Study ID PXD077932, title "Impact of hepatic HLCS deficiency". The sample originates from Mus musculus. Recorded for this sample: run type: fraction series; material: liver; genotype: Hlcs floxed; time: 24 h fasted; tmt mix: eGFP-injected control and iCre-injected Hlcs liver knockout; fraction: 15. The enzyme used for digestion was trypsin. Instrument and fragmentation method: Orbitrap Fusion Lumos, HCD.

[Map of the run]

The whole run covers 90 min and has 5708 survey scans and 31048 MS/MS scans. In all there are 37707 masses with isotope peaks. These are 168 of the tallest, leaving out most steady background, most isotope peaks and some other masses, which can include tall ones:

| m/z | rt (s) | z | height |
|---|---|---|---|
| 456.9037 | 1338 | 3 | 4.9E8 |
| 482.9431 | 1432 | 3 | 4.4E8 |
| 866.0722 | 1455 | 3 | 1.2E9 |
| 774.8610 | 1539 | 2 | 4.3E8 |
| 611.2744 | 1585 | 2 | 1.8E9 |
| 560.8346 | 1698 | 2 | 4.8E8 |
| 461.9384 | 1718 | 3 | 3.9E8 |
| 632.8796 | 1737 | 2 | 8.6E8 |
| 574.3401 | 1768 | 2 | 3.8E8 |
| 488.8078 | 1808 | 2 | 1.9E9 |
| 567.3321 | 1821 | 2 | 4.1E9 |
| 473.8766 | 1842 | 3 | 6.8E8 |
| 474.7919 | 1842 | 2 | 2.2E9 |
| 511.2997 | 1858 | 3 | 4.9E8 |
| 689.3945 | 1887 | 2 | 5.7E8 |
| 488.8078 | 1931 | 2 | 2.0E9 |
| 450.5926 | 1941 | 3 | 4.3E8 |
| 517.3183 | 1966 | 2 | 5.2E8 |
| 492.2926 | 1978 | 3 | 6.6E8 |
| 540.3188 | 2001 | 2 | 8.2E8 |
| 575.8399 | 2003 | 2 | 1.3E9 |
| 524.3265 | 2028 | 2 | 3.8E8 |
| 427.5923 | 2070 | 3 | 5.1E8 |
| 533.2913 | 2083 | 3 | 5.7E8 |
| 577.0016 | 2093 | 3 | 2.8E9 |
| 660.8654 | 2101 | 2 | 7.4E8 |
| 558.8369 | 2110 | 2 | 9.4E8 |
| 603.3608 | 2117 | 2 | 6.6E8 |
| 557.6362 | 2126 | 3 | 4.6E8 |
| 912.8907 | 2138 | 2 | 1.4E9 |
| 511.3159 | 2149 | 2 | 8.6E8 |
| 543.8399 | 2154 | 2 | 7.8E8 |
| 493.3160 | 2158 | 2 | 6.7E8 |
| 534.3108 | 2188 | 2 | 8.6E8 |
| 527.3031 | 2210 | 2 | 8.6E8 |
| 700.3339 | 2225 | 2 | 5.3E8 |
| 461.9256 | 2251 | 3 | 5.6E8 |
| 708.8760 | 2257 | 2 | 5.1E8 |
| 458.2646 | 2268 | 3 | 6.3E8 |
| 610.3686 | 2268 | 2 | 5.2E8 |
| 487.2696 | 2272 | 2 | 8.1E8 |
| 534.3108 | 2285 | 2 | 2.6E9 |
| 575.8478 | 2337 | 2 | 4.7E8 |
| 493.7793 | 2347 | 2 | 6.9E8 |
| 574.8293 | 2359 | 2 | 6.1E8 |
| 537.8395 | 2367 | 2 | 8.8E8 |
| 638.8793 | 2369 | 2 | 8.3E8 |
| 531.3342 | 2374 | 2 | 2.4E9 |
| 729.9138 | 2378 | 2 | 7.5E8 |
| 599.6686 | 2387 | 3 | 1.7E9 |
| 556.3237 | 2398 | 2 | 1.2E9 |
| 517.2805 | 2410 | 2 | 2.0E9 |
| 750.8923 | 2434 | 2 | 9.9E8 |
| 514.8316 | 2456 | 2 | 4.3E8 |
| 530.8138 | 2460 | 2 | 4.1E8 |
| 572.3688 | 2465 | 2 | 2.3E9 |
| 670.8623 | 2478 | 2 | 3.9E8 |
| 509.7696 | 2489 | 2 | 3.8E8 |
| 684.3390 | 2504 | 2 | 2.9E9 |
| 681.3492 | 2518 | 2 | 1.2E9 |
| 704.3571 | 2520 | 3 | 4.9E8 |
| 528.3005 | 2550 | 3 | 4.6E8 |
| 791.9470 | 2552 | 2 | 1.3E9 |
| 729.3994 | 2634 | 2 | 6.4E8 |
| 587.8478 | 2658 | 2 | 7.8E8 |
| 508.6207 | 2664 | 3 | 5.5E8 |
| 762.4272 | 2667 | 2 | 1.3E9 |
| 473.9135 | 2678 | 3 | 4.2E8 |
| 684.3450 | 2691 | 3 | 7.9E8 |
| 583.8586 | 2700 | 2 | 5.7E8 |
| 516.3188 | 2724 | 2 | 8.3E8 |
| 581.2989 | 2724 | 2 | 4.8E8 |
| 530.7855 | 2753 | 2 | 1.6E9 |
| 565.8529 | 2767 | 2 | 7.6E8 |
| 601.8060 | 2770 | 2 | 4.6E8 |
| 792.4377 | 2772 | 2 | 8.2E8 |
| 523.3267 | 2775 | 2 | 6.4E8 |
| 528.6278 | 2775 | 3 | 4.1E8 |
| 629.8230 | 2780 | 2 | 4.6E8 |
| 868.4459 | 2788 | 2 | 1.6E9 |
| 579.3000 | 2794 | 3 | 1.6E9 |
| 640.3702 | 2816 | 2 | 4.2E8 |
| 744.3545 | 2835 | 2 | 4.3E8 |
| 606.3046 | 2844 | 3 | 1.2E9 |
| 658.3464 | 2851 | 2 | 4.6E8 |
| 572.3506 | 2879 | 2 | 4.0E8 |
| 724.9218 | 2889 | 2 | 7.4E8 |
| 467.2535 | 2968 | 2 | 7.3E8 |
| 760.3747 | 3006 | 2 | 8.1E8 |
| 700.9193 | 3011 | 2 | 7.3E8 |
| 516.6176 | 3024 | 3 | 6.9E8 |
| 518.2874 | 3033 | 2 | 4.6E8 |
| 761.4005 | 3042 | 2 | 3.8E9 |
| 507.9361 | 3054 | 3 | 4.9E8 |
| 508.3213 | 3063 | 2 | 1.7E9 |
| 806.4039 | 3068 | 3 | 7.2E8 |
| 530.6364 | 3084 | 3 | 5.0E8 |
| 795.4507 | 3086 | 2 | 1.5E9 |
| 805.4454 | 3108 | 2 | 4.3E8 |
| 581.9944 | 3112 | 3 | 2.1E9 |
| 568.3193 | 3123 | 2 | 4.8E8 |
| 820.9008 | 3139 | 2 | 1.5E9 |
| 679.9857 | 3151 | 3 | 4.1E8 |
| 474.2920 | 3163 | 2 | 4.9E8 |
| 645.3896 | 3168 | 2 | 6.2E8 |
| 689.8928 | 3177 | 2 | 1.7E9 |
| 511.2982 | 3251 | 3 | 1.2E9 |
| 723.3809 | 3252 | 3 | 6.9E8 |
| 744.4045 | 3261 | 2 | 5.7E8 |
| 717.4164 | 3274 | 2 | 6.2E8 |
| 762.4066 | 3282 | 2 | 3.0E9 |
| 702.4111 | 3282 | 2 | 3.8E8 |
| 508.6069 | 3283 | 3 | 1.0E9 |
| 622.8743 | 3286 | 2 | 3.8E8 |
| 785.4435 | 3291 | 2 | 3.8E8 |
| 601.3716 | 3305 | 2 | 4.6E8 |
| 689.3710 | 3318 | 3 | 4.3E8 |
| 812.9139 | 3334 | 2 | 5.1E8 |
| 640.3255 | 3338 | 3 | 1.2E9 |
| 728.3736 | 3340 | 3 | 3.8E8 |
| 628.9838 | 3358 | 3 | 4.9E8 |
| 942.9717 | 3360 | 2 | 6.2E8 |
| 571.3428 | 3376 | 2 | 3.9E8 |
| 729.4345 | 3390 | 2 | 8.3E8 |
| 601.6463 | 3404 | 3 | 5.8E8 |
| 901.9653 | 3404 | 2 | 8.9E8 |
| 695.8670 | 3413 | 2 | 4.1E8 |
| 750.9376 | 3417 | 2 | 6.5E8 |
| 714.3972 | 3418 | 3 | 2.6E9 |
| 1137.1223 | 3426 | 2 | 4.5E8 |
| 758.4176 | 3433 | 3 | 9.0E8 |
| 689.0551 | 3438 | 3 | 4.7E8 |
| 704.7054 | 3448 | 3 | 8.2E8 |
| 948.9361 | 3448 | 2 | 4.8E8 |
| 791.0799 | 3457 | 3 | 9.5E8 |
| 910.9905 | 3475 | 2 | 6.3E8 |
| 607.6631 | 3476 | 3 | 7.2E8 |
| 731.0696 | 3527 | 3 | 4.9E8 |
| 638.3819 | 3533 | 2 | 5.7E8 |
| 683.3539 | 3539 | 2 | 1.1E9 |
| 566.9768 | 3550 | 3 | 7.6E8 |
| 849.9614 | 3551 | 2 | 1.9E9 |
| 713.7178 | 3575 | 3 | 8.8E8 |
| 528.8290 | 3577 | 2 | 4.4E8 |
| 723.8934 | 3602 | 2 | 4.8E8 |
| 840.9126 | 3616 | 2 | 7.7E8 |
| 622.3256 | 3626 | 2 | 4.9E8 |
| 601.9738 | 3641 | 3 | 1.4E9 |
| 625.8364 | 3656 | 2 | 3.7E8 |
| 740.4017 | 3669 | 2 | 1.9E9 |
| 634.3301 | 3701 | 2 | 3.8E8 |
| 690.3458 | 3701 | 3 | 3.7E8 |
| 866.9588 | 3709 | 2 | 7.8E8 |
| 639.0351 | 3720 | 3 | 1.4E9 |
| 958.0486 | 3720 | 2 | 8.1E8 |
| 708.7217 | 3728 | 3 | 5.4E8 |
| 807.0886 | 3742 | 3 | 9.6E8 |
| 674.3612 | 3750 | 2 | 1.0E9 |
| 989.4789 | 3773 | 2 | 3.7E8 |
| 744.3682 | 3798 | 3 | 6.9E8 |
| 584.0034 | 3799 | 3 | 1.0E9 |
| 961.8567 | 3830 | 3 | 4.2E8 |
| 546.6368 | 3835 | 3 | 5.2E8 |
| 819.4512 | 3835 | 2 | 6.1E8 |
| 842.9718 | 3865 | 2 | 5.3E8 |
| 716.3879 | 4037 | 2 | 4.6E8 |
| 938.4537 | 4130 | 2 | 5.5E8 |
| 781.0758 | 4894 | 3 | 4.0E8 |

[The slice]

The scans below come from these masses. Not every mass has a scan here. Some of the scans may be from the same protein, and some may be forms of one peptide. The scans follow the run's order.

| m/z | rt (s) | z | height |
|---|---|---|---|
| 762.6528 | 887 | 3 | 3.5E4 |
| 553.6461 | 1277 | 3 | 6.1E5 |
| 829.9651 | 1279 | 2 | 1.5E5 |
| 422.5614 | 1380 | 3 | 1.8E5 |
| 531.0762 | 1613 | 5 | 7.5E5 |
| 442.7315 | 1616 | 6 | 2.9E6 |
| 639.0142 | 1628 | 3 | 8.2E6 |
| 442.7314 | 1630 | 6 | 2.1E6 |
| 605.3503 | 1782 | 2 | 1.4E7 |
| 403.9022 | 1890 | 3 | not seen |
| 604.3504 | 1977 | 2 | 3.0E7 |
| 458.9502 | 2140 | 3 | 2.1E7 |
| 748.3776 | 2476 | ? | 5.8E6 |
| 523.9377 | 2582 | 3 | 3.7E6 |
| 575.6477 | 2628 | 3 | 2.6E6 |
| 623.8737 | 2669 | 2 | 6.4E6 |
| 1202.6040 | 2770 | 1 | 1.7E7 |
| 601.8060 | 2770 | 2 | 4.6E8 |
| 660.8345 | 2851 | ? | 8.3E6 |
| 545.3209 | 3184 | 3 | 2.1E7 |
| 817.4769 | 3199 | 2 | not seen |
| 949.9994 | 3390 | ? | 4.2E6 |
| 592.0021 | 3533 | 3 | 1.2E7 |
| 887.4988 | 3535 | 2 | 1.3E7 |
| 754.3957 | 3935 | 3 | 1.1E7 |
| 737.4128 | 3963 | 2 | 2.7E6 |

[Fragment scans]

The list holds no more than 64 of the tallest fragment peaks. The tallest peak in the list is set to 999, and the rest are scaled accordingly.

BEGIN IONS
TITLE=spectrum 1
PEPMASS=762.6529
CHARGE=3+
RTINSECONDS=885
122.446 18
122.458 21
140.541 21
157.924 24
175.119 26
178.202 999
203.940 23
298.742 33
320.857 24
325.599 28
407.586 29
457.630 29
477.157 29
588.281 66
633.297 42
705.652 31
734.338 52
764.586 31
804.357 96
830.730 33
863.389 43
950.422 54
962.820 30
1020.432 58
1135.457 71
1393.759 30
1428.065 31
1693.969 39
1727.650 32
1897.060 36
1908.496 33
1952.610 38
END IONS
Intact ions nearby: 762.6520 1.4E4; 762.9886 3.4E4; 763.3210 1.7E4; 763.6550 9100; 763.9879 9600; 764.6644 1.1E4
Sequences that fit:
1. [+229.1629]-ENDTDSEDNSSETSNQER - confident
From: Cullin-4B (Cul4b, A2A432)
Annotation: [(175.119, "y1"), (633.297, "y5"), (734.338, "y6"), (863.389, "y7"), (950.422, "y8"), (588.281, "b3"), (804.357, "b5"), (1020.432, "b7"), (1135.457, "b8")]

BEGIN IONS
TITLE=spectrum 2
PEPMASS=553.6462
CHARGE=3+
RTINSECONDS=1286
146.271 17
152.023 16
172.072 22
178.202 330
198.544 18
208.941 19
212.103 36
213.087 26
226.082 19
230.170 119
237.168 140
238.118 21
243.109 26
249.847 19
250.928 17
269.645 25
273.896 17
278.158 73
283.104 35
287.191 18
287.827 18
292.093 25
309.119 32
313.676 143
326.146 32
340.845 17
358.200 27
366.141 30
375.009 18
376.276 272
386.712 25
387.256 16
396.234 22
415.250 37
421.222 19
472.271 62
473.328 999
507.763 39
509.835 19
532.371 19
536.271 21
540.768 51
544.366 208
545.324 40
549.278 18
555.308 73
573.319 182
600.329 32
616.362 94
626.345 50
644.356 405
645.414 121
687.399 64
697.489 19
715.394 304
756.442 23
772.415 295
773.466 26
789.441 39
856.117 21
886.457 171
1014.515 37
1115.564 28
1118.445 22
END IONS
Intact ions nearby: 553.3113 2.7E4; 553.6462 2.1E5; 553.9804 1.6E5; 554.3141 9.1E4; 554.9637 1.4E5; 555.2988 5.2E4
Sequences that fit:
1. [+229.1629]-GQGTAAGNQTAPK[+229.1629] - confident
From: FK506-binding protein 15 (Fkbp15, Q6P9Q6)
Annotation: [(376.276, "y1"), (473.328, "y2"), (237.168, "y2²⁺"), (544.366, "y3"), (645.414, "y4"), (773.466, "y5"), (287.191, "b1"), (415.250, "b2"), (472.271, "b3"), (573.319, "b4"), (644.356, "b5"), (715.394, "b6"), (772.415, "b7"), (886.457, "b8"), (1014.515, "b9"), (1115.564, "b10"), (756.442, "y5-NH3"), (555.308, "b4-H2O"), (626.345, "b5-H2O"), (387.256, "a2"), (545.324, "a4"), (616.362, "a5"), (687.399, "a6"), (172.072, "int(GN)"), (243.109, "int(NQ)"), (230.170, "tag ion")]

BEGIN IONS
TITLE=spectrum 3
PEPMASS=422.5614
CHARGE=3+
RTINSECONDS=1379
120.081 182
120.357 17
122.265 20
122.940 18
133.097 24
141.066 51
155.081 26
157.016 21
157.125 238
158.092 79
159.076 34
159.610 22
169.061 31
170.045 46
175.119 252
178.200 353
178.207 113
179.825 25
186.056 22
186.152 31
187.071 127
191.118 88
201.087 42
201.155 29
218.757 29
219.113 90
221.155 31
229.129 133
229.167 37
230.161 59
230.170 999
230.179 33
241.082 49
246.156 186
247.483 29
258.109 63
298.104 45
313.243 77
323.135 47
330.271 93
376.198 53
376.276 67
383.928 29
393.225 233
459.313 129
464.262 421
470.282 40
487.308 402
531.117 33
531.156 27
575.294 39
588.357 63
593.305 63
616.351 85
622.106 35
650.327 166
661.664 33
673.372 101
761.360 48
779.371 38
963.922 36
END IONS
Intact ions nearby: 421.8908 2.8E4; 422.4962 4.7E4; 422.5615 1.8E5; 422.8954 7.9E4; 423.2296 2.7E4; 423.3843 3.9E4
Sequences that fit:
1. K[+229.1629]EEGEAFAR - confident
From: Ras-related protein Rab-2A (Rab2a, P53994)
Annotation: [(175.119, "y1"), (246.156, "y2"), (393.225, "y3"), (464.262, "y4"), (593.305, "y5"), (650.327, "y6"), (779.371, "y7"), (487.308, "b2"), (616.351, "b3"), (673.372, "b4"), (158.092, "y1-NH3"), (229.129, "y2-NH3"), (376.198, "y3-NH3"), (575.294, "y5-H2O"), (761.360, "y7-H2O"), (470.282, "b2-NH3"), (330.271, "a1"), (459.313, "a2"), (588.357, "a3"), (159.076, "int(EG-CO)"), (169.061, "int(EG-H2O)"), (187.071, "int(EG)"), (191.118, "int(AF-CO)"), (201.087, "int(EA)"), (219.113, "int(AF)"), (258.109, "int(GEA)"), (120.081, "immonium F"), (230.170, "tag ion")]

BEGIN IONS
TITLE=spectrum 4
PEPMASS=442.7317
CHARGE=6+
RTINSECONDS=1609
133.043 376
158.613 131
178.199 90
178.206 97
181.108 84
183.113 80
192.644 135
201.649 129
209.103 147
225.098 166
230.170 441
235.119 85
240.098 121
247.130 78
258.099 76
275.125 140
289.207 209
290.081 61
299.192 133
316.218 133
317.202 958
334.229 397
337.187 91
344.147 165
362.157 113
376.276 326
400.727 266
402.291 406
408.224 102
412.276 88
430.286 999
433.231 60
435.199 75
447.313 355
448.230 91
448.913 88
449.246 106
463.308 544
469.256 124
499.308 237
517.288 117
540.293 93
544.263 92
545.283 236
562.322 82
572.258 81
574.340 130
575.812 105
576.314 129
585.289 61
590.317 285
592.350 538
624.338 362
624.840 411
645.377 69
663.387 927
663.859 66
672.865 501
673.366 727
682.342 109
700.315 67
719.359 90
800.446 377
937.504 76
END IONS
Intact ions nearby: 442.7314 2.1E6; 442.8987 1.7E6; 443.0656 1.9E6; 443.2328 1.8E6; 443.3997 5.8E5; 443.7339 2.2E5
Sequences that fit:
1. [+229.1629]-SIC[+57.0215]EQVSHHPPAAAHHAESK[+229.1629] - confident
From: Oxysterol-binding protein 1 (Osbp, Q3B7Z2)
Annotation: [(376.276, "y1"), (463.308, "y2"), (592.350, "y3"), (663.387, "y4"), (800.446, "y5"), (400.727, "y5²⁺"), (937.504, "y6"), (469.256, "y6²⁺"), (540.293, "y8²⁺"), (575.812, "y9²⁺"), (624.338, "y10²⁺"), (672.865, "y11²⁺"), (448.913, "y11³⁺"), (317.202, "b1"), (430.286, "b2"), (590.317, "b3"), (719.359, "b4"), (574.340, "y3-H2O"), (645.377, "y4-H2O"), (663.859, "y11-H2O²⁺"), (412.276, "b2-H2O"), (289.207, "a1"), (402.291, "a2"), (562.322, "a3"), (181.108, "int(AH-CO)"), (209.103, "int(AH)"), (225.098, "int(SH)"), (235.119, "int(HP)"), (247.130, "int(HH-CO)"), (275.125, "int(HH)"), (290.081, "int(C[+57.0215]E)"), (337.187, "int(PPAA)"), (344.147, "int(SHH-H2O)"), (362.157, "int(SHH)"), (408.224, "int(PPAAA)"), (448.230, "int(PAAAH)"), (545.283, "int(PPAAAH)"), (585.289, "int(PAAAHH)"), (133.043, "immonium C(cam)"), (230.170, "tag ion"), (449.246, "y11³⁺ isotope"), (576.314, "y9²⁺ isotope"), (624.840, "y10²⁺ isotope"), (673.366, "y11²⁺ isotope")]

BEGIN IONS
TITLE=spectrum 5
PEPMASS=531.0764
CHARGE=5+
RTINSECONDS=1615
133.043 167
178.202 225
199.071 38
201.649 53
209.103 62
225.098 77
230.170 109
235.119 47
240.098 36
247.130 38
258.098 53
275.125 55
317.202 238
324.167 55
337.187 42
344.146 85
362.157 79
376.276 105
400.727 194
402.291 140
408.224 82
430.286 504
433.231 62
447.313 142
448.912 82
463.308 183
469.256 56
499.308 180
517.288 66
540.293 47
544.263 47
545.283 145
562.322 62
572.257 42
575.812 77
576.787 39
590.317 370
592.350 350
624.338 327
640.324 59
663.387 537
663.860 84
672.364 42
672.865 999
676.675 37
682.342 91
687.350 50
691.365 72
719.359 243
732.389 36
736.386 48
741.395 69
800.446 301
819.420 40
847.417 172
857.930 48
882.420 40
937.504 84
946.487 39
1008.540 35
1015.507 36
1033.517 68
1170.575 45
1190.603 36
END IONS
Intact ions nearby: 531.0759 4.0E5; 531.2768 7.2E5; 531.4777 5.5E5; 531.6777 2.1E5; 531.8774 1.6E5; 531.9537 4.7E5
The same neutral mass as scan 4, at another charge and at about the same time. The peaks in common include scan 4's y5²⁺, y6, y6²⁺, y8²⁺, y9²⁺, y10²⁺, y11²⁺ and y11³⁺.
Sequences that fit:
1. [+229.1629]-SIC[+57.0215]EQVSHHPPAAAHHAESK[+229.1629] - confident
From: Oxysterol-binding protein 1 (Osbp, Q3B7Z2)
Annotation: [(376.276, "y1"), (463.308, "y2"), (592.350, "y3"), (663.387, "y4"), (800.446, "y5"), (400.727, "y5²⁺"), (937.504, "y6"), (469.256, "y6²⁺"), (1008.540, "y7"), (540.293, "y8²⁺"), (575.812, "y9²⁺"), (624.338, "y10²⁺"), (672.865, "y11²⁺"), (448.912, "y11³⁺"), (741.395, "y12²⁺"), (317.202, "b1"), (430.286, "b2"), (590.317, "b3"), (719.359, "b4"), (847.417, "b5"), (946.487, "b6"), (1033.517, "b7"), (1170.575, "b8"), (857.930, "b14²⁺"), (663.860, "y11-H2O²⁺"), (732.389, "y12-H2O²⁺"), (1015.507, "b7-H2O"), (576.787, "b8-H2O²⁺"), (402.291, "a2"), (562.322, "a3"), (691.365, "a4"), (819.420, "a5"), (209.103, "int(AH)"), (225.098, "int(SH)"), (235.119, "int(HP)"), (247.130, "int(HH-CO)"), (275.125, "int(HH)"), (324.167, "int(VSH)"), (337.187, "int(PPAA)"), (344.146, "int(SHH-H2O)"), (362.157, "int(SHH)"), (408.224, "int(PPAAA)"), (545.283, "int(PPAAAH)"), (133.043, "immonium C(cam)"), (230.170, "tag ion")]

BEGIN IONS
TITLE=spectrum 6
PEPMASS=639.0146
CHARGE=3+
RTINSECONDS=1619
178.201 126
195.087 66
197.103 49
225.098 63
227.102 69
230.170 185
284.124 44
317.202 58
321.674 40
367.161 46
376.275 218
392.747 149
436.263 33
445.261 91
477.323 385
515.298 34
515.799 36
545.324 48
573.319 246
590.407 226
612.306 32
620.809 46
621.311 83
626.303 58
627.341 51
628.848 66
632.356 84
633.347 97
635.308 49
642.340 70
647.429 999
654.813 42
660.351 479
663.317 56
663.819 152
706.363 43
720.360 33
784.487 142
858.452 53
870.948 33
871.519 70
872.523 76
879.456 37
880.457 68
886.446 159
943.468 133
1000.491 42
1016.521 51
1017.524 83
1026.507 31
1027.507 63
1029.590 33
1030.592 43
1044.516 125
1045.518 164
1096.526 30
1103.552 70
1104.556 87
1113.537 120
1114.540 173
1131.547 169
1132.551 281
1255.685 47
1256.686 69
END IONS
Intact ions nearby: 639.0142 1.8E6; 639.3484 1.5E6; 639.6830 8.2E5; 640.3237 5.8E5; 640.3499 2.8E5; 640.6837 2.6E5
Sequences that fit:
1. [+229.1629]-SQQSPEGTSHGLTK[+229.1629] - confident
From: ATP-binding cassette sub-family C member 2 (Abcc2, Q8VI47)
Annotation: [(376.275, "y1"), (477.323, "y2"), (590.407, "y3"), (647.429, "y4"), (784.487, "y5"), (392.747, "y5²⁺"), (871.519, "y6"), (436.263, "y6²⁺"), (1029.590, "y8"), (515.298, "y8²⁺"), (1255.685, "y10"), (317.202, "b1"), (445.261, "b2"), (573.319, "b3"), (660.351, "b4"), (886.446, "b6"), (943.468, "b7"), (1044.516, "b8"), (1131.547, "b9"), (663.317, "b11²⁺"), (642.340, "b4-H2O"), (1026.507, "b8-H2O"), (1113.537, "b9-H2O"), (545.324, "a3"), (632.356, "a4"), (858.452, "a6"), (1016.521, "a8"), (1103.552, "a9"), (195.087, "int(HG)"), (197.103, "int(SH-CO)"), (225.098, "int(SH)"), (227.102, "int(PE)"), (284.124, "int(PEG)"), (230.170, "tag ion"), (515.799, "y8²⁺ isotope"), (872.523, "y6 isotope"), (1104.556, "a9 isotope"), (1256.686, "y10 isotope")]

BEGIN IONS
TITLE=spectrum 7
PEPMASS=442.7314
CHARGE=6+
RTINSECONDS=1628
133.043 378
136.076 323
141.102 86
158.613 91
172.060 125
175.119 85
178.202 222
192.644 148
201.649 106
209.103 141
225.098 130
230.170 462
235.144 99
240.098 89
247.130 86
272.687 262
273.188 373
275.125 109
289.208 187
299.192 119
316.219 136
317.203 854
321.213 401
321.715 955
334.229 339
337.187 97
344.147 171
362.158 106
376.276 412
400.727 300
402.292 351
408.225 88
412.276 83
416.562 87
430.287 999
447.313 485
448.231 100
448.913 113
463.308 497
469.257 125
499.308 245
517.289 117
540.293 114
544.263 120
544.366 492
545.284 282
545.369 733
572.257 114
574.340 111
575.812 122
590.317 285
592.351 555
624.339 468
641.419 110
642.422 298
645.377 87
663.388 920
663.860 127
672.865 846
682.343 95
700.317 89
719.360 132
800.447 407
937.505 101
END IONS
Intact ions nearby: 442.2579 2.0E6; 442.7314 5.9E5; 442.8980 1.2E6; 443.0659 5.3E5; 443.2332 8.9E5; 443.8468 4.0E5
Same neutral mass as scan 5, at another charge and at about the same time. The peaks in common include that scan's y5²⁺, y6, y6²⁺, y8²⁺, y9²⁺, y10²⁺, y11²⁺ and y11³⁺.
Sequences that fit:
1. [+229.1629]-SIC[+57.0215]EQVSHHPPAAAHHAESK[+229.1629] - confident
From: Oxysterol-binding protein 1 (Osbp, Q3B7Z2)
Annotation: [(376.276, "y1"), (463.308, "y2"), (592.351, "y3"), (663.388, "y4"), (800.447, "y5"), (400.727, "y5²⁺"), (937.505, "y6"), (469.257, "y6²⁺"), (540.293, "y8²⁺"), (575.812, "y9²⁺"), (624.339, "y10²⁺"), (416.562, "y10³⁺"), (672.865, "y11²⁺"), (448.913, "y11³⁺"), (317.203, "b1"), (430.287, "b2"), (590.317, "b3"), (719.360, "b4"), (574.340, "y3-H2O"), (645.377, "y4-H2O"), (663.860, "y11-H2O²⁺"), (412.276, "b2-H2O"), (289.208, "a1"), (402.292, "a2"), (209.103, "int(AH)"), (225.098, "int(SH)"), (247.130, "int(HH-CO)"), (275.125, "int(HH)"), (337.187, "int(PPAA)"), (344.147, "int(SHH-H2O)"), (362.158, "int(SHH)"), (408.225, "int(PPAAA)"), (448.231, "int(PAAAH)"), (545.284, "int(PPAAAH)"), (133.043, "immonium C(cam)"), (230.170, "tag ion")]

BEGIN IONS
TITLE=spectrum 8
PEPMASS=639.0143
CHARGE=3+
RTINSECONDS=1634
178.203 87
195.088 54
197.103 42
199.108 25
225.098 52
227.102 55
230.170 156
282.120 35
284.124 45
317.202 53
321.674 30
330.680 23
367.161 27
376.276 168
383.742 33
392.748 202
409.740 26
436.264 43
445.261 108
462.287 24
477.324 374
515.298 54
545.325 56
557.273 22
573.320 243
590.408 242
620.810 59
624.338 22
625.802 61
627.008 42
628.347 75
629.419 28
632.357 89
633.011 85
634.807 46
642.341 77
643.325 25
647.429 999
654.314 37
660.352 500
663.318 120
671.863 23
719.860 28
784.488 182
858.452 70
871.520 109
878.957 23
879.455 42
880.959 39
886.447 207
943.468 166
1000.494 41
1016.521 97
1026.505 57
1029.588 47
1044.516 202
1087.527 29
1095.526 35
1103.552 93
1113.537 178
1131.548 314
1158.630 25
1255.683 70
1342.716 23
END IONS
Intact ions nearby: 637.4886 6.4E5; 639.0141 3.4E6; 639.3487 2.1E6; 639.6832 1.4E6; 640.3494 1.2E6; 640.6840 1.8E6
Same precursor as scan 6 and at about the same time. The peaks in common include scan 6's y4, y5, y5²⁺, y6, y6²⁺, y8, y8²⁺ and y10.
Sequences that fit:
1. [+229.1629]-SQQSPEGTSHGLTK[+229.1629] - confident
From: ATP-binding cassette sub-family C member 2 (Abcc2, Q8VI47)
Annotation: [(376.276, "y1"), (477.324, "y2"), (590.408, "y3"), (647.429, "y4"), (784.488, "y5"), (392.748, "y5²⁺"), (871.520, "y6"), (436.264, "y6²⁺"), (1029.588, "y8"), (515.298, "y8²⁺"), (1158.630, "y9"), (1255.683, "y10"), (628.347, "y10²⁺"), (1342.716, "y11"), (671.863, "y11²⁺"), (317.202, "b1"), (445.261, "b2"), (573.320, "b3"), (660.352, "b4"), (886.447, "b6"), (943.468, "b7"), (1044.516, "b8"), (1131.548, "b9"), (634.807, "b10²⁺"), (663.318, "b11²⁺"), (719.860, "b12²⁺"), (629.419, "y4-H2O"), (383.742, "y5-H2O²⁺"), (642.341, "b4-H2O"), (643.325, "b4-NH3"), (1026.505, "b8-H2O"), (1113.537, "b9-H2O"), (625.802, "b10-H2O²⁺"), (654.314, "b11-H2O²⁺"), (545.325, "a3"), (632.357, "a4"), (858.452, "a6"), (1016.521, "a8"), (1103.552, "a9"), (633.011, "prec-H2O³⁺"), (195.088, "int(HG)"), (197.103, "int(SH-CO)"), (199.108, "int(PE-CO)"), (225.098, "int(SH)"), (227.102, "int(PE)"), (282.120, "int(SHG)"), (284.124, "int(PEG)"), (230.170, "tag ion")]

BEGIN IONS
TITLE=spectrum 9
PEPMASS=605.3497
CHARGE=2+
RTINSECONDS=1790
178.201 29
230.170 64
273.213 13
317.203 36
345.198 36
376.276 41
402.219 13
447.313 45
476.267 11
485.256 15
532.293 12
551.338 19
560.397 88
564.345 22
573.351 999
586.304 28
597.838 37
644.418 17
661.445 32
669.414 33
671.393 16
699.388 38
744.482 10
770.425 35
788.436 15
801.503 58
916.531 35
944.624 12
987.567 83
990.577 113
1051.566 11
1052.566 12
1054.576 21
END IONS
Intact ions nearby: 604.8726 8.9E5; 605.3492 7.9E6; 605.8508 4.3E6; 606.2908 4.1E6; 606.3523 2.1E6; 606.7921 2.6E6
Sequences that fit:
1. [+229.1629]-DGM[+15.9949]TIAK[+229.1629] - confident
From: Aldehyde dehydrogenase, mitochondrial (Aldh2, P47738)
Annotation: [(376.276, "y1"), (447.313, "y2"), (560.397, "y3"), (661.445, "y4"), (345.198, "b1"), (402.219, "b2"), (644.418, "y4-NH3"), (744.482, "y5-CH4SO"), (801.503, "y6-CH4SO"), (485.256, "b3-CH4SO"), (586.304, "b4-CH4SO"), (699.388, "b5-CH4SO"), (770.425, "b6-CH4SO"), (317.203, "a1"), (573.351, "prec-CH4SO²⁺"), (230.170, "tag ion")]

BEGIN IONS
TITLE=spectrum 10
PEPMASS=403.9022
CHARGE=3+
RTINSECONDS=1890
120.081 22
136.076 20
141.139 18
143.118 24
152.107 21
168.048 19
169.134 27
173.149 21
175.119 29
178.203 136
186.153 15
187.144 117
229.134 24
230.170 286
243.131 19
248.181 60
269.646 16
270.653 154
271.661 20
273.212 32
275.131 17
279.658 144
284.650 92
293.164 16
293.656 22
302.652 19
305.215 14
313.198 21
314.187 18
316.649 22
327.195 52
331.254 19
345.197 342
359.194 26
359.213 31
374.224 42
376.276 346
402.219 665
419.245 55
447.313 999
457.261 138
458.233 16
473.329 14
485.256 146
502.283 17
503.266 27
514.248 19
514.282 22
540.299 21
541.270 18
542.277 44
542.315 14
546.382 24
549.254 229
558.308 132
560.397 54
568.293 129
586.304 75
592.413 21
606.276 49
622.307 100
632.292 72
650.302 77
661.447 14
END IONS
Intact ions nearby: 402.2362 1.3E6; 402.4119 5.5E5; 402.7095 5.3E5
Same neutral mass as scan 9, at another charge, but 2 min later. The peaks in common include that scan's b1, b2, y1, y2, y3 and y4.
Sequences that fit:
1. [+229.1629]-DGM[+15.9949]TIAK[+229.1629] - confident
From: Aldehyde dehydrogenase, mitochondrial (Aldh2, P47738)
Annotation: [(376.276, "y1"), (447.313, "y2"), (560.397, "y3"), (661.447, "y4"), (345.197, "b1"), (402.219, "b2"), (549.254, "b3"), (650.302, "b4"), (485.256, "b3-CH4SO"), (586.304, "b4-CH4SO"), (632.292, "b4-H2O"), (374.224, "a2"), (622.307, "a4"), (230.170, "tag ion")]

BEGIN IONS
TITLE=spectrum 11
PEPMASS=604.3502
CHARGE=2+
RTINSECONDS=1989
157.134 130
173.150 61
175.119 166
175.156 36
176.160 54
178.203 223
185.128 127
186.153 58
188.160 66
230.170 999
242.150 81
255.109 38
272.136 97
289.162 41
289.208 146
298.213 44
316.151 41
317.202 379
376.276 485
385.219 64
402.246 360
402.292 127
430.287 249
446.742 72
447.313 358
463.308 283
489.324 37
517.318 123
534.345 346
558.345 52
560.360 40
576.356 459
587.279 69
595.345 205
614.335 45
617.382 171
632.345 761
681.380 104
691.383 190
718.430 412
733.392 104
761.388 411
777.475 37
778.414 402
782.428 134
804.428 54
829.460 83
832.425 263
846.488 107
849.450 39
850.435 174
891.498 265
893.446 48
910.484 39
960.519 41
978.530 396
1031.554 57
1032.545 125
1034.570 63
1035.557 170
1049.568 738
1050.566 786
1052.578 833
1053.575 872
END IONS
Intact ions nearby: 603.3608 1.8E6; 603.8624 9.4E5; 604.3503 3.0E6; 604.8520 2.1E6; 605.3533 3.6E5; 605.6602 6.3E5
Sequences that fit:
1. [+229.1629]-SLSDEAK[+229.1629] - confident
From: Methylmalonyl-CoA epimerase, mitochondrial (Mcee, Q9D1I5)
Annotation: [(376.276, "y1"), (447.313, "y2"), (576.356, "y3"), (691.383, "y4"), (778.414, "y5"), (891.498, "y6"), (317.202, "b1"), (430.287, "b2"), (517.318, "b3"), (632.345, "b4"), (761.388, "b5"), (832.425, "b6"), (558.345, "y3-H2O"), (614.335, "b4-H2O"), (289.208, "a1"), (402.292, "a2"), (489.324, "a3"), (733.392, "a5"), (804.428, "a6"), (595.345, "prec-H2O²⁺"), (316.151, "int(LSD)"), (230.170, "tag ion")]

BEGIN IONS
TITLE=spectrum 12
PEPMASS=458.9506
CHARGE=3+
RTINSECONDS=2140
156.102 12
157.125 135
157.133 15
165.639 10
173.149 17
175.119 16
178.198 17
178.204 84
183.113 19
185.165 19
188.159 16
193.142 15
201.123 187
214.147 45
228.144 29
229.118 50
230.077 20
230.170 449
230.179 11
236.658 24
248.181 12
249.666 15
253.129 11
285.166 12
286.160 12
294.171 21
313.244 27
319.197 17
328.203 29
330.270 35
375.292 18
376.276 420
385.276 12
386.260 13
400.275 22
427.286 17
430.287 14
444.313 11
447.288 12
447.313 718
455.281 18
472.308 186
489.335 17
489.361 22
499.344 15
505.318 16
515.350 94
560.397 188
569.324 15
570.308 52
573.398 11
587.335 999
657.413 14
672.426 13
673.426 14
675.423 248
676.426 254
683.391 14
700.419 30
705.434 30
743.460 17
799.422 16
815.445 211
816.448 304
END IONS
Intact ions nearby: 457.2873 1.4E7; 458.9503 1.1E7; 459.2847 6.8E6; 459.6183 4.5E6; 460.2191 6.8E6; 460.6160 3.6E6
Sequences that fit:
1. K[+229.1629]NDIDIAK[+229.1629] - tentative
2. K[+229.1629]NDIDLAK[+229.1629] - doubtful
3. [+229.1629]-KNDIDIAK[+229.1629] - doubtful
From: Interferon-inducible GTPase 1 (Iigp1, Q9QZ85)
Annotation under the best match: [(376.276, "y1"), (447.313, "y2"), (560.397, "y3"), (675.423, "y4"), (472.308, "b2"), (236.658, "b2²⁺"), (587.335, "b3"), (294.171, "b3²⁺"), (700.419, "b4"), (815.445, "b5"), (430.287, "y2-NH3"), (657.413, "y4-H2O"), (455.281, "b2-NH3"), (228.144, "b2-NH3²⁺"), (569.324, "b3-H2O"), (570.308, "b3-NH3"), (285.166, "b3-H2O²⁺"), (683.391, "b4-NH3"), (330.270, "a1"), (444.313, "a2"), (672.426, "a4"), (201.123, "int(DI-CO)"), (229.118, "int(DI)"), (230.077, "int(ND)"), (230.170, "tag ion")]

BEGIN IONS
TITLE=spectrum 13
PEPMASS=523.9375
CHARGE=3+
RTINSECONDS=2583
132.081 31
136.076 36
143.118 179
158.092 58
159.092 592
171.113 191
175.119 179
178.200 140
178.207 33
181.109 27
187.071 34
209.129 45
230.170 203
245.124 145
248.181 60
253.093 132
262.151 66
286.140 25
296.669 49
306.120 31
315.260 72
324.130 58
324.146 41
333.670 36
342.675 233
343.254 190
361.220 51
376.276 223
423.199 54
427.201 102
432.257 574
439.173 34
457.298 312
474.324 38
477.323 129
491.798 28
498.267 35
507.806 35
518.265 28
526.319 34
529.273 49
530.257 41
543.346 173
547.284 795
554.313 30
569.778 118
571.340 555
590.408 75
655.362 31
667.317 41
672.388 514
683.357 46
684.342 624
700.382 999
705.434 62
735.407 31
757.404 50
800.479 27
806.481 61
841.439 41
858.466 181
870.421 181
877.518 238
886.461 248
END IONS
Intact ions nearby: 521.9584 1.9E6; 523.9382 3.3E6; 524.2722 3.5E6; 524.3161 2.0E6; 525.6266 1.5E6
Sequences that fit:
1. [+229.1629]-INNEWHDAVSR - confident
From: Aldehyde dehydrogenase, mitochondrial (Aldh2, P47738)
Annotation: [(175.119, "y1"), (262.151, "y2"), (361.220, "y3"), (432.257, "y4"), (547.284, "y5"), (684.342, "y6"), (342.675, "y6²⁺"), (870.421, "y7"), (343.254, "b1"), (457.298, "b2"), (571.340, "b3"), (700.382, "b4"), (886.461, "b5"), (569.778, "b7²⁺"), (158.092, "y1-NH3"), (245.124, "y2-NH3"), (529.273, "y5-H2O"), (530.257, "y5-NH3"), (667.317, "y6-NH3"), (333.670, "y6-H2O²⁺"), (427.201, "y7-NH3²⁺"), (554.313, "b3-NH3"), (683.357, "b4-NH3"), (315.260, "a1"), (543.346, "a3"), (672.388, "a4"), (858.466, "a5"), (518.265, "prec-NH3³⁺"), (143.118, "int(AV-CO)"), (171.113, "int(AV)"), (187.071, "int(DA)"), (253.093, "int(HD)"), (286.140, "int(DAV)"), (324.130, "int(HDA)"), (324.146, "int(WH)"), (423.199, "int(HDAV)"), (439.173, "int(WHD)"), (159.092, "immonium W"), (230.170, "tag ion")]

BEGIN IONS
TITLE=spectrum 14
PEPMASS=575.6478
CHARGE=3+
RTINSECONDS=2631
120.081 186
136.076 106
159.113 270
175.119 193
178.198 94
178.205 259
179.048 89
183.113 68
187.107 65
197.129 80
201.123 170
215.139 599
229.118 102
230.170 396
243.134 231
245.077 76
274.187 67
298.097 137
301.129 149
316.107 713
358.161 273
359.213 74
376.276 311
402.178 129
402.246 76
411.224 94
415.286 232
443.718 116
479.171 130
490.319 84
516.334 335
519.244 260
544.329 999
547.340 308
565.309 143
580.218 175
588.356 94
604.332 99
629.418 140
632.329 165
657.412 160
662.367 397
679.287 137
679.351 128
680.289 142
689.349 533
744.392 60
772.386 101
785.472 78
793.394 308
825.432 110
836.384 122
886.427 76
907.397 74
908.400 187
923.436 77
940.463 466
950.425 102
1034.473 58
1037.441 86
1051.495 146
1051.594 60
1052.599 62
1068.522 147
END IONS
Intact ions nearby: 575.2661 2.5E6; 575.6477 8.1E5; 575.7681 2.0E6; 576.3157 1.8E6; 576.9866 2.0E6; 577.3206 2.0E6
Sequences that fit:
1. K[+229.1629]GEIQFNNYQVR - confident
From: ATP-binding cassette sub-family C member 2 (Abcc2, Q8VI47)
Annotation: [(175.119, "y1"), (274.187, "y2"), (402.246, "y3"), (565.309, "y4"), (679.351, "y5"), (793.394, "y6"), (940.463, "y7"), (1068.522, "y8"), (415.286, "b2"), (544.329, "b3"), (657.412, "b4"), (785.472, "b5"), (923.436, "y7-NH3"), (1051.495, "y8-NH3"), (516.334, "a3"), (629.418, "a4"), (120.081, "immonium F"), (136.076, "immonium Y"), (230.170, "tag ion")]

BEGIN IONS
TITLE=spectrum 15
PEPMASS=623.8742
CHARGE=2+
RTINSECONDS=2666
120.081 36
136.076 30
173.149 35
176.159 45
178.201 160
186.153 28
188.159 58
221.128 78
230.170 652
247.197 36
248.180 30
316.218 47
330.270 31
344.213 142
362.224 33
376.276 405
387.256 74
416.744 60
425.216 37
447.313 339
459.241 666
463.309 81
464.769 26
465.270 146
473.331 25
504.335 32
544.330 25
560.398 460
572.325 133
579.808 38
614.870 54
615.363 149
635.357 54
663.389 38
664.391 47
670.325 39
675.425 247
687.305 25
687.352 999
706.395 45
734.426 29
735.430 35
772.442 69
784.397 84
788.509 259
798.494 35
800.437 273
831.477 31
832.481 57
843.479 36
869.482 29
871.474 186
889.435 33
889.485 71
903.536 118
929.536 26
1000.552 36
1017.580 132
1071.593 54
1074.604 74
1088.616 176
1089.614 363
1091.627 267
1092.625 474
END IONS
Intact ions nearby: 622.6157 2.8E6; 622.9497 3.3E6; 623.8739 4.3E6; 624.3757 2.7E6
Sequences that fit:
1. [+229.1629]-NDIDIAK[+229.1629] - fairly confident
2. [+229.1629]-NDIDLAK[+229.1629] - doubtful
Leucine and isoleucine cannot be told apart here.
From: Interferon-inducible GTPase 1 (Iigp1, Q9QZ85)
Annotation under the best match: [(376.276, "y1"), (447.313, "y2"), (560.398, "y3"), (675.425, "y4"), (788.509, "y5"), (903.536, "y6"), (344.213, "b1"), (459.241, "b2"), (572.325, "b3"), (687.352, "b4"), (800.437, "b5"), (871.474, "b6"), (670.325, "b4-NH3"), (316.218, "a1"), (544.330, "a3"), (772.442, "a5"), (843.479, "a6"), (614.870, "prec-H2O²⁺"), (615.363, "prec-NH3²⁺"), (230.170, "tag ion")]

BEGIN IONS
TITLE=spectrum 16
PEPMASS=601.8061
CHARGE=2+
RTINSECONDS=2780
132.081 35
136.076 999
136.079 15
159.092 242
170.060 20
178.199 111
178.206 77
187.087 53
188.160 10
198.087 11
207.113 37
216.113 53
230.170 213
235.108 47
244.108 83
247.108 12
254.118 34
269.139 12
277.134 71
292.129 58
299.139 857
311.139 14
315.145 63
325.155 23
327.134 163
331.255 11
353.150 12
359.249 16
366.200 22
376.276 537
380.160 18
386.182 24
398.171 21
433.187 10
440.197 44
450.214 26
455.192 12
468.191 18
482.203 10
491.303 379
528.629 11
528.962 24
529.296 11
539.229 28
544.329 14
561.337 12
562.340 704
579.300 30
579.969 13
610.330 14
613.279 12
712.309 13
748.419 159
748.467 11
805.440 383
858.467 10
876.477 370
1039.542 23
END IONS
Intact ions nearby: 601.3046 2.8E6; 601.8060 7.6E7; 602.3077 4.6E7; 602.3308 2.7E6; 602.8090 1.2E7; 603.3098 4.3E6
Sequences that fit:
1. YYAGWADK[+229.1629] - confident
From: Aldehyde dehydrogenase, mitochondrial (Aldh2, P47738) (or a close relative)
Annotation: [(376.276, "y1"), (491.303, "y2"), (562.340, "y3"), (748.419, "y4"), (805.440, "y5"), (876.477, "y6"), (1039.542, "y7"), (327.134, "b2"), (398.171, "b3"), (455.192, "b4"), (712.309, "b6"), (359.249, "y1-NH3"), (544.329, "y3-H2O"), (366.200, "y4-NH3²⁺"), (858.467, "y6-H2O"), (380.160, "b3-H2O"), (299.139, "a2"), (207.113, "int(YA-CO)"), (216.113, "int(GW-CO)"), (235.108, "int(YA)"), (244.108, "int(GW)"), (292.129, "int(YAG)"), (315.145, "int(AGW)"), (386.182, "int(AGWA)"), (136.076, "immonium Y"), (159.092, "immonium W"), (230.170, "tag ion")]

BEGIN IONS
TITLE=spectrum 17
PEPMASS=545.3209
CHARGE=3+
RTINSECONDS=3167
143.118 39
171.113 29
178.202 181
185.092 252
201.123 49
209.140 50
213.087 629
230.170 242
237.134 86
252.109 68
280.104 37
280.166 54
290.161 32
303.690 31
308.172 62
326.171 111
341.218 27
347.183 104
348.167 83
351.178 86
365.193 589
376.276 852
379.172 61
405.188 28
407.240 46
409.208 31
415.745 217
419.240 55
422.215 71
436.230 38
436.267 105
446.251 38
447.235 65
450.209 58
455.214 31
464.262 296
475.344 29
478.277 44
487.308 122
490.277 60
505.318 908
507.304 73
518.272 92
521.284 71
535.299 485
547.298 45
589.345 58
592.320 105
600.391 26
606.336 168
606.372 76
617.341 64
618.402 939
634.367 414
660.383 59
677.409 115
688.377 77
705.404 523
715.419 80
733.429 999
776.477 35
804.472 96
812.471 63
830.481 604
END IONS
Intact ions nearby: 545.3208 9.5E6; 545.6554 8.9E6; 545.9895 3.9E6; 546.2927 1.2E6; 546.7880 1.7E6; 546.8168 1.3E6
Sequences that fit:
1. LNHVAVAVPDLEK[+229.1629] - confident
From: Methylmalonyl-CoA epimerase, mitochondrial (Mcee, Q9D1I5)
Annotation: [(376.276, "y1"), (505.318, "y2"), (618.402, "y3"), (733.429, "y4"), (830.481, "y5"), (415.745, "y5²⁺"), (365.193, "b3"), (464.262, "b4"), (535.299, "b5"), (634.367, "b6"), (705.404, "b7"), (804.472, "b8"), (487.308, "y2-H2O"), (600.391, "y3-H2O"), (715.419, "y4-H2O"), (812.471, "y5-H2O"), (347.183, "b3-H2O"), (348.167, "b3-NH3"), (446.251, "b4-H2O"), (447.235, "b4-NH3"), (518.272, "b5-NH3"), (617.341, "b6-NH3"), (688.377, "b7-NH3"), (436.267, "a4"), (507.304, "a5"), (606.372, "a6"), (677.409, "a7"), (776.477, "a8"), (143.118, "int(VA-CO)"), (171.113, "int(VA)"), (185.092, "int(PD-CO)"), (209.140, "int(HV-CO)"), (213.087, "int(PD)"), (237.134, "int(HV)"), (252.109, "int(NH)"), (308.172, "int(HVA)"), (326.171, "int(PDL)"), (341.218, "int(VAVA)"), (351.178, "int(NHV)"), (407.240, "int(HVAV)"), (422.215, "int(NHVA)"), (455.214, "int(PDLE)"), (230.170, "tag ion")]

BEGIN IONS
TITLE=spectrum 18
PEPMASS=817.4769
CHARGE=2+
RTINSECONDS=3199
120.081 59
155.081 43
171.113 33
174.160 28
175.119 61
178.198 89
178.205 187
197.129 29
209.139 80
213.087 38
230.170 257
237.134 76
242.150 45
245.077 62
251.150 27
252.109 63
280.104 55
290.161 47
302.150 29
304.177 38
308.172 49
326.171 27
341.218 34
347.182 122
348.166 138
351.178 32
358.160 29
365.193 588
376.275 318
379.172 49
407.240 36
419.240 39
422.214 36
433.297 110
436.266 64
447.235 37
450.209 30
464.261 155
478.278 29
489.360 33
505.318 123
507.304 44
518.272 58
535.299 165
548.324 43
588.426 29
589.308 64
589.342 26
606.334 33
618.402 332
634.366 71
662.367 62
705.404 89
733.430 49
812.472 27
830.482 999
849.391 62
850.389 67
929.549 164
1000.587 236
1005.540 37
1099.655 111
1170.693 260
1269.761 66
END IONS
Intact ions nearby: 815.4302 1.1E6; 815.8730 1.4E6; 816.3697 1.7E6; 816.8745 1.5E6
The same neutral mass as scan 17, in a different charge state. The peaks in common include that scan's b5, b6, b7, y1, y2, y3, y4 and y5.
Sequences that fit:
1. LNHVAVAVPDLEK[+229.1629] - confident
From: Methylmalonyl-CoA epimerase, mitochondrial (Mcee, Q9D1I5)
Annotation: [(376.275, "y1"), (505.318, "y2"), (618.402, "y3"), (733.430, "y4"), (830.482, "y5"), (929.549, "y6"), (1000.587, "y7"), (1099.655, "y8"), (1170.693, "y9"), (1269.761, "y10"), (365.193, "b3"), (464.261, "b4"), (535.299, "b5"), (634.366, "b6"), (705.404, "b7"), (812.472, "y5-H2O"), (347.182, "b3-H2O"), (348.166, "b3-NH3"), (447.235, "b4-NH3"), (518.272, "b5-NH3"), (436.266, "a4"), (507.304, "a5"), (171.113, "int(VA)"), (197.129, "int(VP)"), (209.139, "int(HV-CO)"), (213.087, "int(PD)"), (237.134, "int(HV)"), (242.150, "int(AVA)"), (252.109, "int(NH)"), (308.172, "int(HVA)"), (326.171, "int(PDL)"), (341.218, "int(VAVA)"), (351.178, "int(NHV)"), (358.160, "int(DLE)"), (407.240, "int(HVAV)"), (422.214, "int(NHVA)"), (230.170, "tag ion")]

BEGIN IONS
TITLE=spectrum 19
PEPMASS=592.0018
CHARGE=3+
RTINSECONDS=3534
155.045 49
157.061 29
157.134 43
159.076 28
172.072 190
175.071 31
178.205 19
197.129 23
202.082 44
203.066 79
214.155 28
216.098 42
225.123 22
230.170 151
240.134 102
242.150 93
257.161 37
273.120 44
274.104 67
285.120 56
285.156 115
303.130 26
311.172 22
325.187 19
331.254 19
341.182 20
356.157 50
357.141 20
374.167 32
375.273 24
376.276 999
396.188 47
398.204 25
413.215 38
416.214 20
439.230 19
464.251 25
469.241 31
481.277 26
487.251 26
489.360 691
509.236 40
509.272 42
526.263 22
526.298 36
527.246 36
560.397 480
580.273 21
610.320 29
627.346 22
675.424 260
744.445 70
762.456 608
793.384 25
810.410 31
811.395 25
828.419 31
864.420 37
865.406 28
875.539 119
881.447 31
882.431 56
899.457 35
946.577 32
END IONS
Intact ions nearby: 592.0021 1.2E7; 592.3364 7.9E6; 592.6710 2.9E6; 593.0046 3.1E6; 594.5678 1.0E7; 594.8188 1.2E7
Sequences that fit:
1. GNIQLTNSAISDALK[+229.1629] - confident
From: Interferon-inducible GTPase 1 (Iigp1, Q9QZ85)
Annotation: [(376.276, "y1"), (489.360, "y2"), (560.397, "y3"), (675.424, "y4"), (762.456, "y5"), (875.539, "y6"), (946.577, "y7"), (172.072, "b2"), (285.156, "b3"), (413.215, "b4"), (526.298, "b5"), (627.346, "b6"), (828.419, "b8"), (899.457, "b9"), (744.445, "y5-H2O"), (155.045, "b2-NH3"), (396.188, "b4-NH3"), (509.272, "b5-NH3"), (610.320, "b6-NH3"), (810.410, "b8-H2O"), (811.395, "b8-NH3"), (881.447, "b9-H2O"), (882.431, "b9-NH3"), (257.161, "a3"), (159.076, "int(SA)"), (175.071, "int(SD-CO)"), (202.082, "int(NS)"), (203.066, "int(SD)"), (214.155, "int(IQ-CO)"), (216.098, "int(TN)"), (242.150, "int(IQ)"), (273.120, "int(NSA)"), (274.104, "int(SDA)"), (285.120, "int(TNS-H2O)"), (303.130, "int(TNS)"), (374.167, "int(TNSA)"), (416.214, "int(LTNS)"), (230.170, "tag ion")]

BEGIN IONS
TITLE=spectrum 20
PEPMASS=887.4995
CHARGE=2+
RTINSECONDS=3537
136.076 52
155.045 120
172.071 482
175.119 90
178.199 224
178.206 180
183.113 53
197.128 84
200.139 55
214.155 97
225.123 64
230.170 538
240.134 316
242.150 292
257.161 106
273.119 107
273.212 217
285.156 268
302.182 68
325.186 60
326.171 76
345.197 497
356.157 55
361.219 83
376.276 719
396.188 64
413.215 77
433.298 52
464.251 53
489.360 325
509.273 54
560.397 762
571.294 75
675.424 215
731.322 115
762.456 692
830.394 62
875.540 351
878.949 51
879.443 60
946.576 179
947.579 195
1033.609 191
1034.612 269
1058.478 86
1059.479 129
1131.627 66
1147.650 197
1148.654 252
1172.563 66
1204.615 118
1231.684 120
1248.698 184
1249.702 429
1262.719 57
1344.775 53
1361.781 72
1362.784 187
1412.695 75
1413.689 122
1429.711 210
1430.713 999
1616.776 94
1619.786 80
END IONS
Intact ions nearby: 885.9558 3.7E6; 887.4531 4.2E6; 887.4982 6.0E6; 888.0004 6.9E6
The same neutral mass as scan 19, in a different charge state and at about the same time. The peaks in common include scan 19's b4, y1, y2, y3, y4, y5, y6 and y7.
Sequences that fit:
1. GNIQLTNSAISDALK[+229.1629] - confident
From: Interferon-inducible GTPase 1 (Iigp1, Q9QZ85)
Annotation: [(376.276, "y1"), (489.360, "y2"), (560.397, "y3"), (675.424, "y4"), (762.456, "y5"), (875.540, "y6"), (946.576, "y7"), (1033.609, "y8"), (1147.650, "y9"), (1248.698, "y10"), (1361.781, "y11"), (172.071, "b2"), (285.156, "b3"), (413.215, "b4"), (155.045, "b2-NH3"), (396.188, "b4-NH3"), (509.273, "b5-NH3"), (257.161, "a3"), (214.155, "int(IQ-CO)"), (242.150, "int(IQ)"), (273.119, "int(NSA)"), (230.170, "tag ion"), (947.579, "y7 isotope"), (1148.654, "y9 isotope")]

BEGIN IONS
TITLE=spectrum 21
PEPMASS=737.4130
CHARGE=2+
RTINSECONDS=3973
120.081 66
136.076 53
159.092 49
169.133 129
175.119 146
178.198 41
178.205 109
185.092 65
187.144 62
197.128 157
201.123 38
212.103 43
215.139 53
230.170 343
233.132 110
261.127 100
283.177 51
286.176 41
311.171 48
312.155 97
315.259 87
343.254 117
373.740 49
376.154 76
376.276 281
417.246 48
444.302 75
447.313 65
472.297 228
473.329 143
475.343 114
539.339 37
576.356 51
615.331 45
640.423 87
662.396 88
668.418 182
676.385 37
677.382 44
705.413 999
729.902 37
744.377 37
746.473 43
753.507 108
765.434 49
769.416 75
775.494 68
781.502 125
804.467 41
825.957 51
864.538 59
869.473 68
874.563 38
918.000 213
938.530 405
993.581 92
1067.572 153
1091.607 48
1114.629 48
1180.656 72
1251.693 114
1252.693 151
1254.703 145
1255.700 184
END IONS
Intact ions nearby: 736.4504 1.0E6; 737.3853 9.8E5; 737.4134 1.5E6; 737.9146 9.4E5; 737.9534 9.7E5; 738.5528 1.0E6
Sequences that fit:
1. [+229.1629]-LEPVIM[+15.9949]ELER - fairly confident
From: 6-phosphofructo-2-kinase/fructose-2,6-bisphosphatase 1 (Pfkfb1, P70266) (or a close relative)
Annotation: [(175.119, "y1"), (417.246, "y3"), (343.254, "b1"), (472.297, "b2"), (668.418, "b4"), (781.502, "b5"), (938.530, "y8-CH4SO"), (1067.572, "y9-CH4SO"), (864.538, "b6-CH4SO"), (993.581, "b7-CH4SO"), (315.259, "a1"), (444.302, "a2"), (640.423, "a4"), (753.507, "a5"), (705.413, "prec-CH4SO²⁺"), (230.170, "tag ion")]

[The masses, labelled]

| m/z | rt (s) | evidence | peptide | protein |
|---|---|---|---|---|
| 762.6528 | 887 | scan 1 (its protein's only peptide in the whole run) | [+229.1629]-ENDTDSEDNSSETSNQER | Cul4b (rests on one peptide) |
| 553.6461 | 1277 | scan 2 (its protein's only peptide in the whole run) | [+229.1629]-GQGTAAGNQTAPK[+229.1629] | Fkbp15 (rests on one peptide) |
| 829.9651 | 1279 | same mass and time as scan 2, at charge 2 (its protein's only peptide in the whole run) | [+229.1629]-GQGTAAGNQTAPK[+229.1629] | Fkbp15 (rests on one peptide) |
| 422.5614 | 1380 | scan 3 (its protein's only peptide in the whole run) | K[+229.1629]EEGEAFAR | Rab2a (rests on one peptide) |
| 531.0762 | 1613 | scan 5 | [+229.1629]-SIC[+57.0215]EQVSHHPPAAAHHAESK[+229.1629] | Osbp |
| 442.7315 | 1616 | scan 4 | [+229.1629]-SIC[+57.0215]EQVSHHPPAAAHHAESK[+229.1629] | Osbp |
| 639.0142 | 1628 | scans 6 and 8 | [+229.1629]-SQQSPEGTSHGLTK[+229.1629] | Abcc2 |
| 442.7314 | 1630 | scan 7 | [+229.1629]-SIC[+57.0215]EQVSHHPPAAAHHAESK[+229.1629] | Osbp |
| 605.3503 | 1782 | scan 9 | [+229.1629]-DGM[+15.9949]TIAK[+229.1629] | Aldh2 |
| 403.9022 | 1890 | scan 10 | [+229.1629]-DGM[+15.9949]TIAK[+229.1629] | Aldh2 |
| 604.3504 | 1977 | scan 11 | [+229.1629]-SLSDEAK[+229.1629] | Mcee |
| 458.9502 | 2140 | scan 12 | K[+229.1629]NDIDIAK[+229.1629] (site uncertain) | Iigp1 |
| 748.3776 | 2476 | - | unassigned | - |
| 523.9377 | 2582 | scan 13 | [+229.1629]-INNEWHDAVSR | Aldh2 |
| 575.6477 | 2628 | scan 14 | K[+229.1629]GEIQFNNYQVR | Abcc2 |
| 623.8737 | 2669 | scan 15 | [+229.1629]-NDIDIAK[+229.1629] | Iigp1 |
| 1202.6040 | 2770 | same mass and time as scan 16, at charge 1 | YYAGWADK[+229.1629] | Aldh2 (or a close relative) |
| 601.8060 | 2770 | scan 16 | YYAGWADK[+229.1629] | Aldh2 (or a close relative) |
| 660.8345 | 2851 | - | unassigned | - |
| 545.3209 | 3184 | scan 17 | LNHVAVAVPDLEK[+229.1629] | Mcee |
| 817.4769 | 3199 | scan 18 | LNHVAVAVPDLEK[+229.1629] | Mcee |
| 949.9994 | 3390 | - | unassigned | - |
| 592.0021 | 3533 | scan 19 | GNIQLTNSAISDALK[+229.1629] | Iigp1 |
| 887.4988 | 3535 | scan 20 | GNIQLTNSAISDALK[+229.1629] | Iigp1 |
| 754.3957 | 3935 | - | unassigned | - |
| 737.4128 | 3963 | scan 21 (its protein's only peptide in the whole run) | [+229.1629]-LEPVIM[+15.9949]ELER | Pfkfb1 (or a close relative) (rests on one peptide) |

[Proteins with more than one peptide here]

- Scans 6, 8 and 14: 2 peptides of ATP-binding cassette sub-family C member 2 (Abcc2, Q8VI47). These scans cover residues 263-276 and 1295-1306 of its 1543 residues.
- Scans 9, 10, 13 and 16: 3 peptides of Aldehyde dehydrogenase, mitochondrial (Aldh2, P47738). These scans cover residues 43-53, 150-157 and 410-416 of its 519 residues. 1 of the peptides could also come from a close relative.
- Scans 11, 17 and 18: 2 peptides of Methylmalonyl-CoA epimerase, mitochondrial (Mcee, Q9D1I5). These scans cover residues 50-62 and 146-152 of its 178 residues.
- Scans 12, 15, 19 and 20: 3 peptides of Interferon-inducible GTPase 1 (Iigp1, Q9QZ85). These scans cover residues 49-63 and 162-169 of its 413 residues.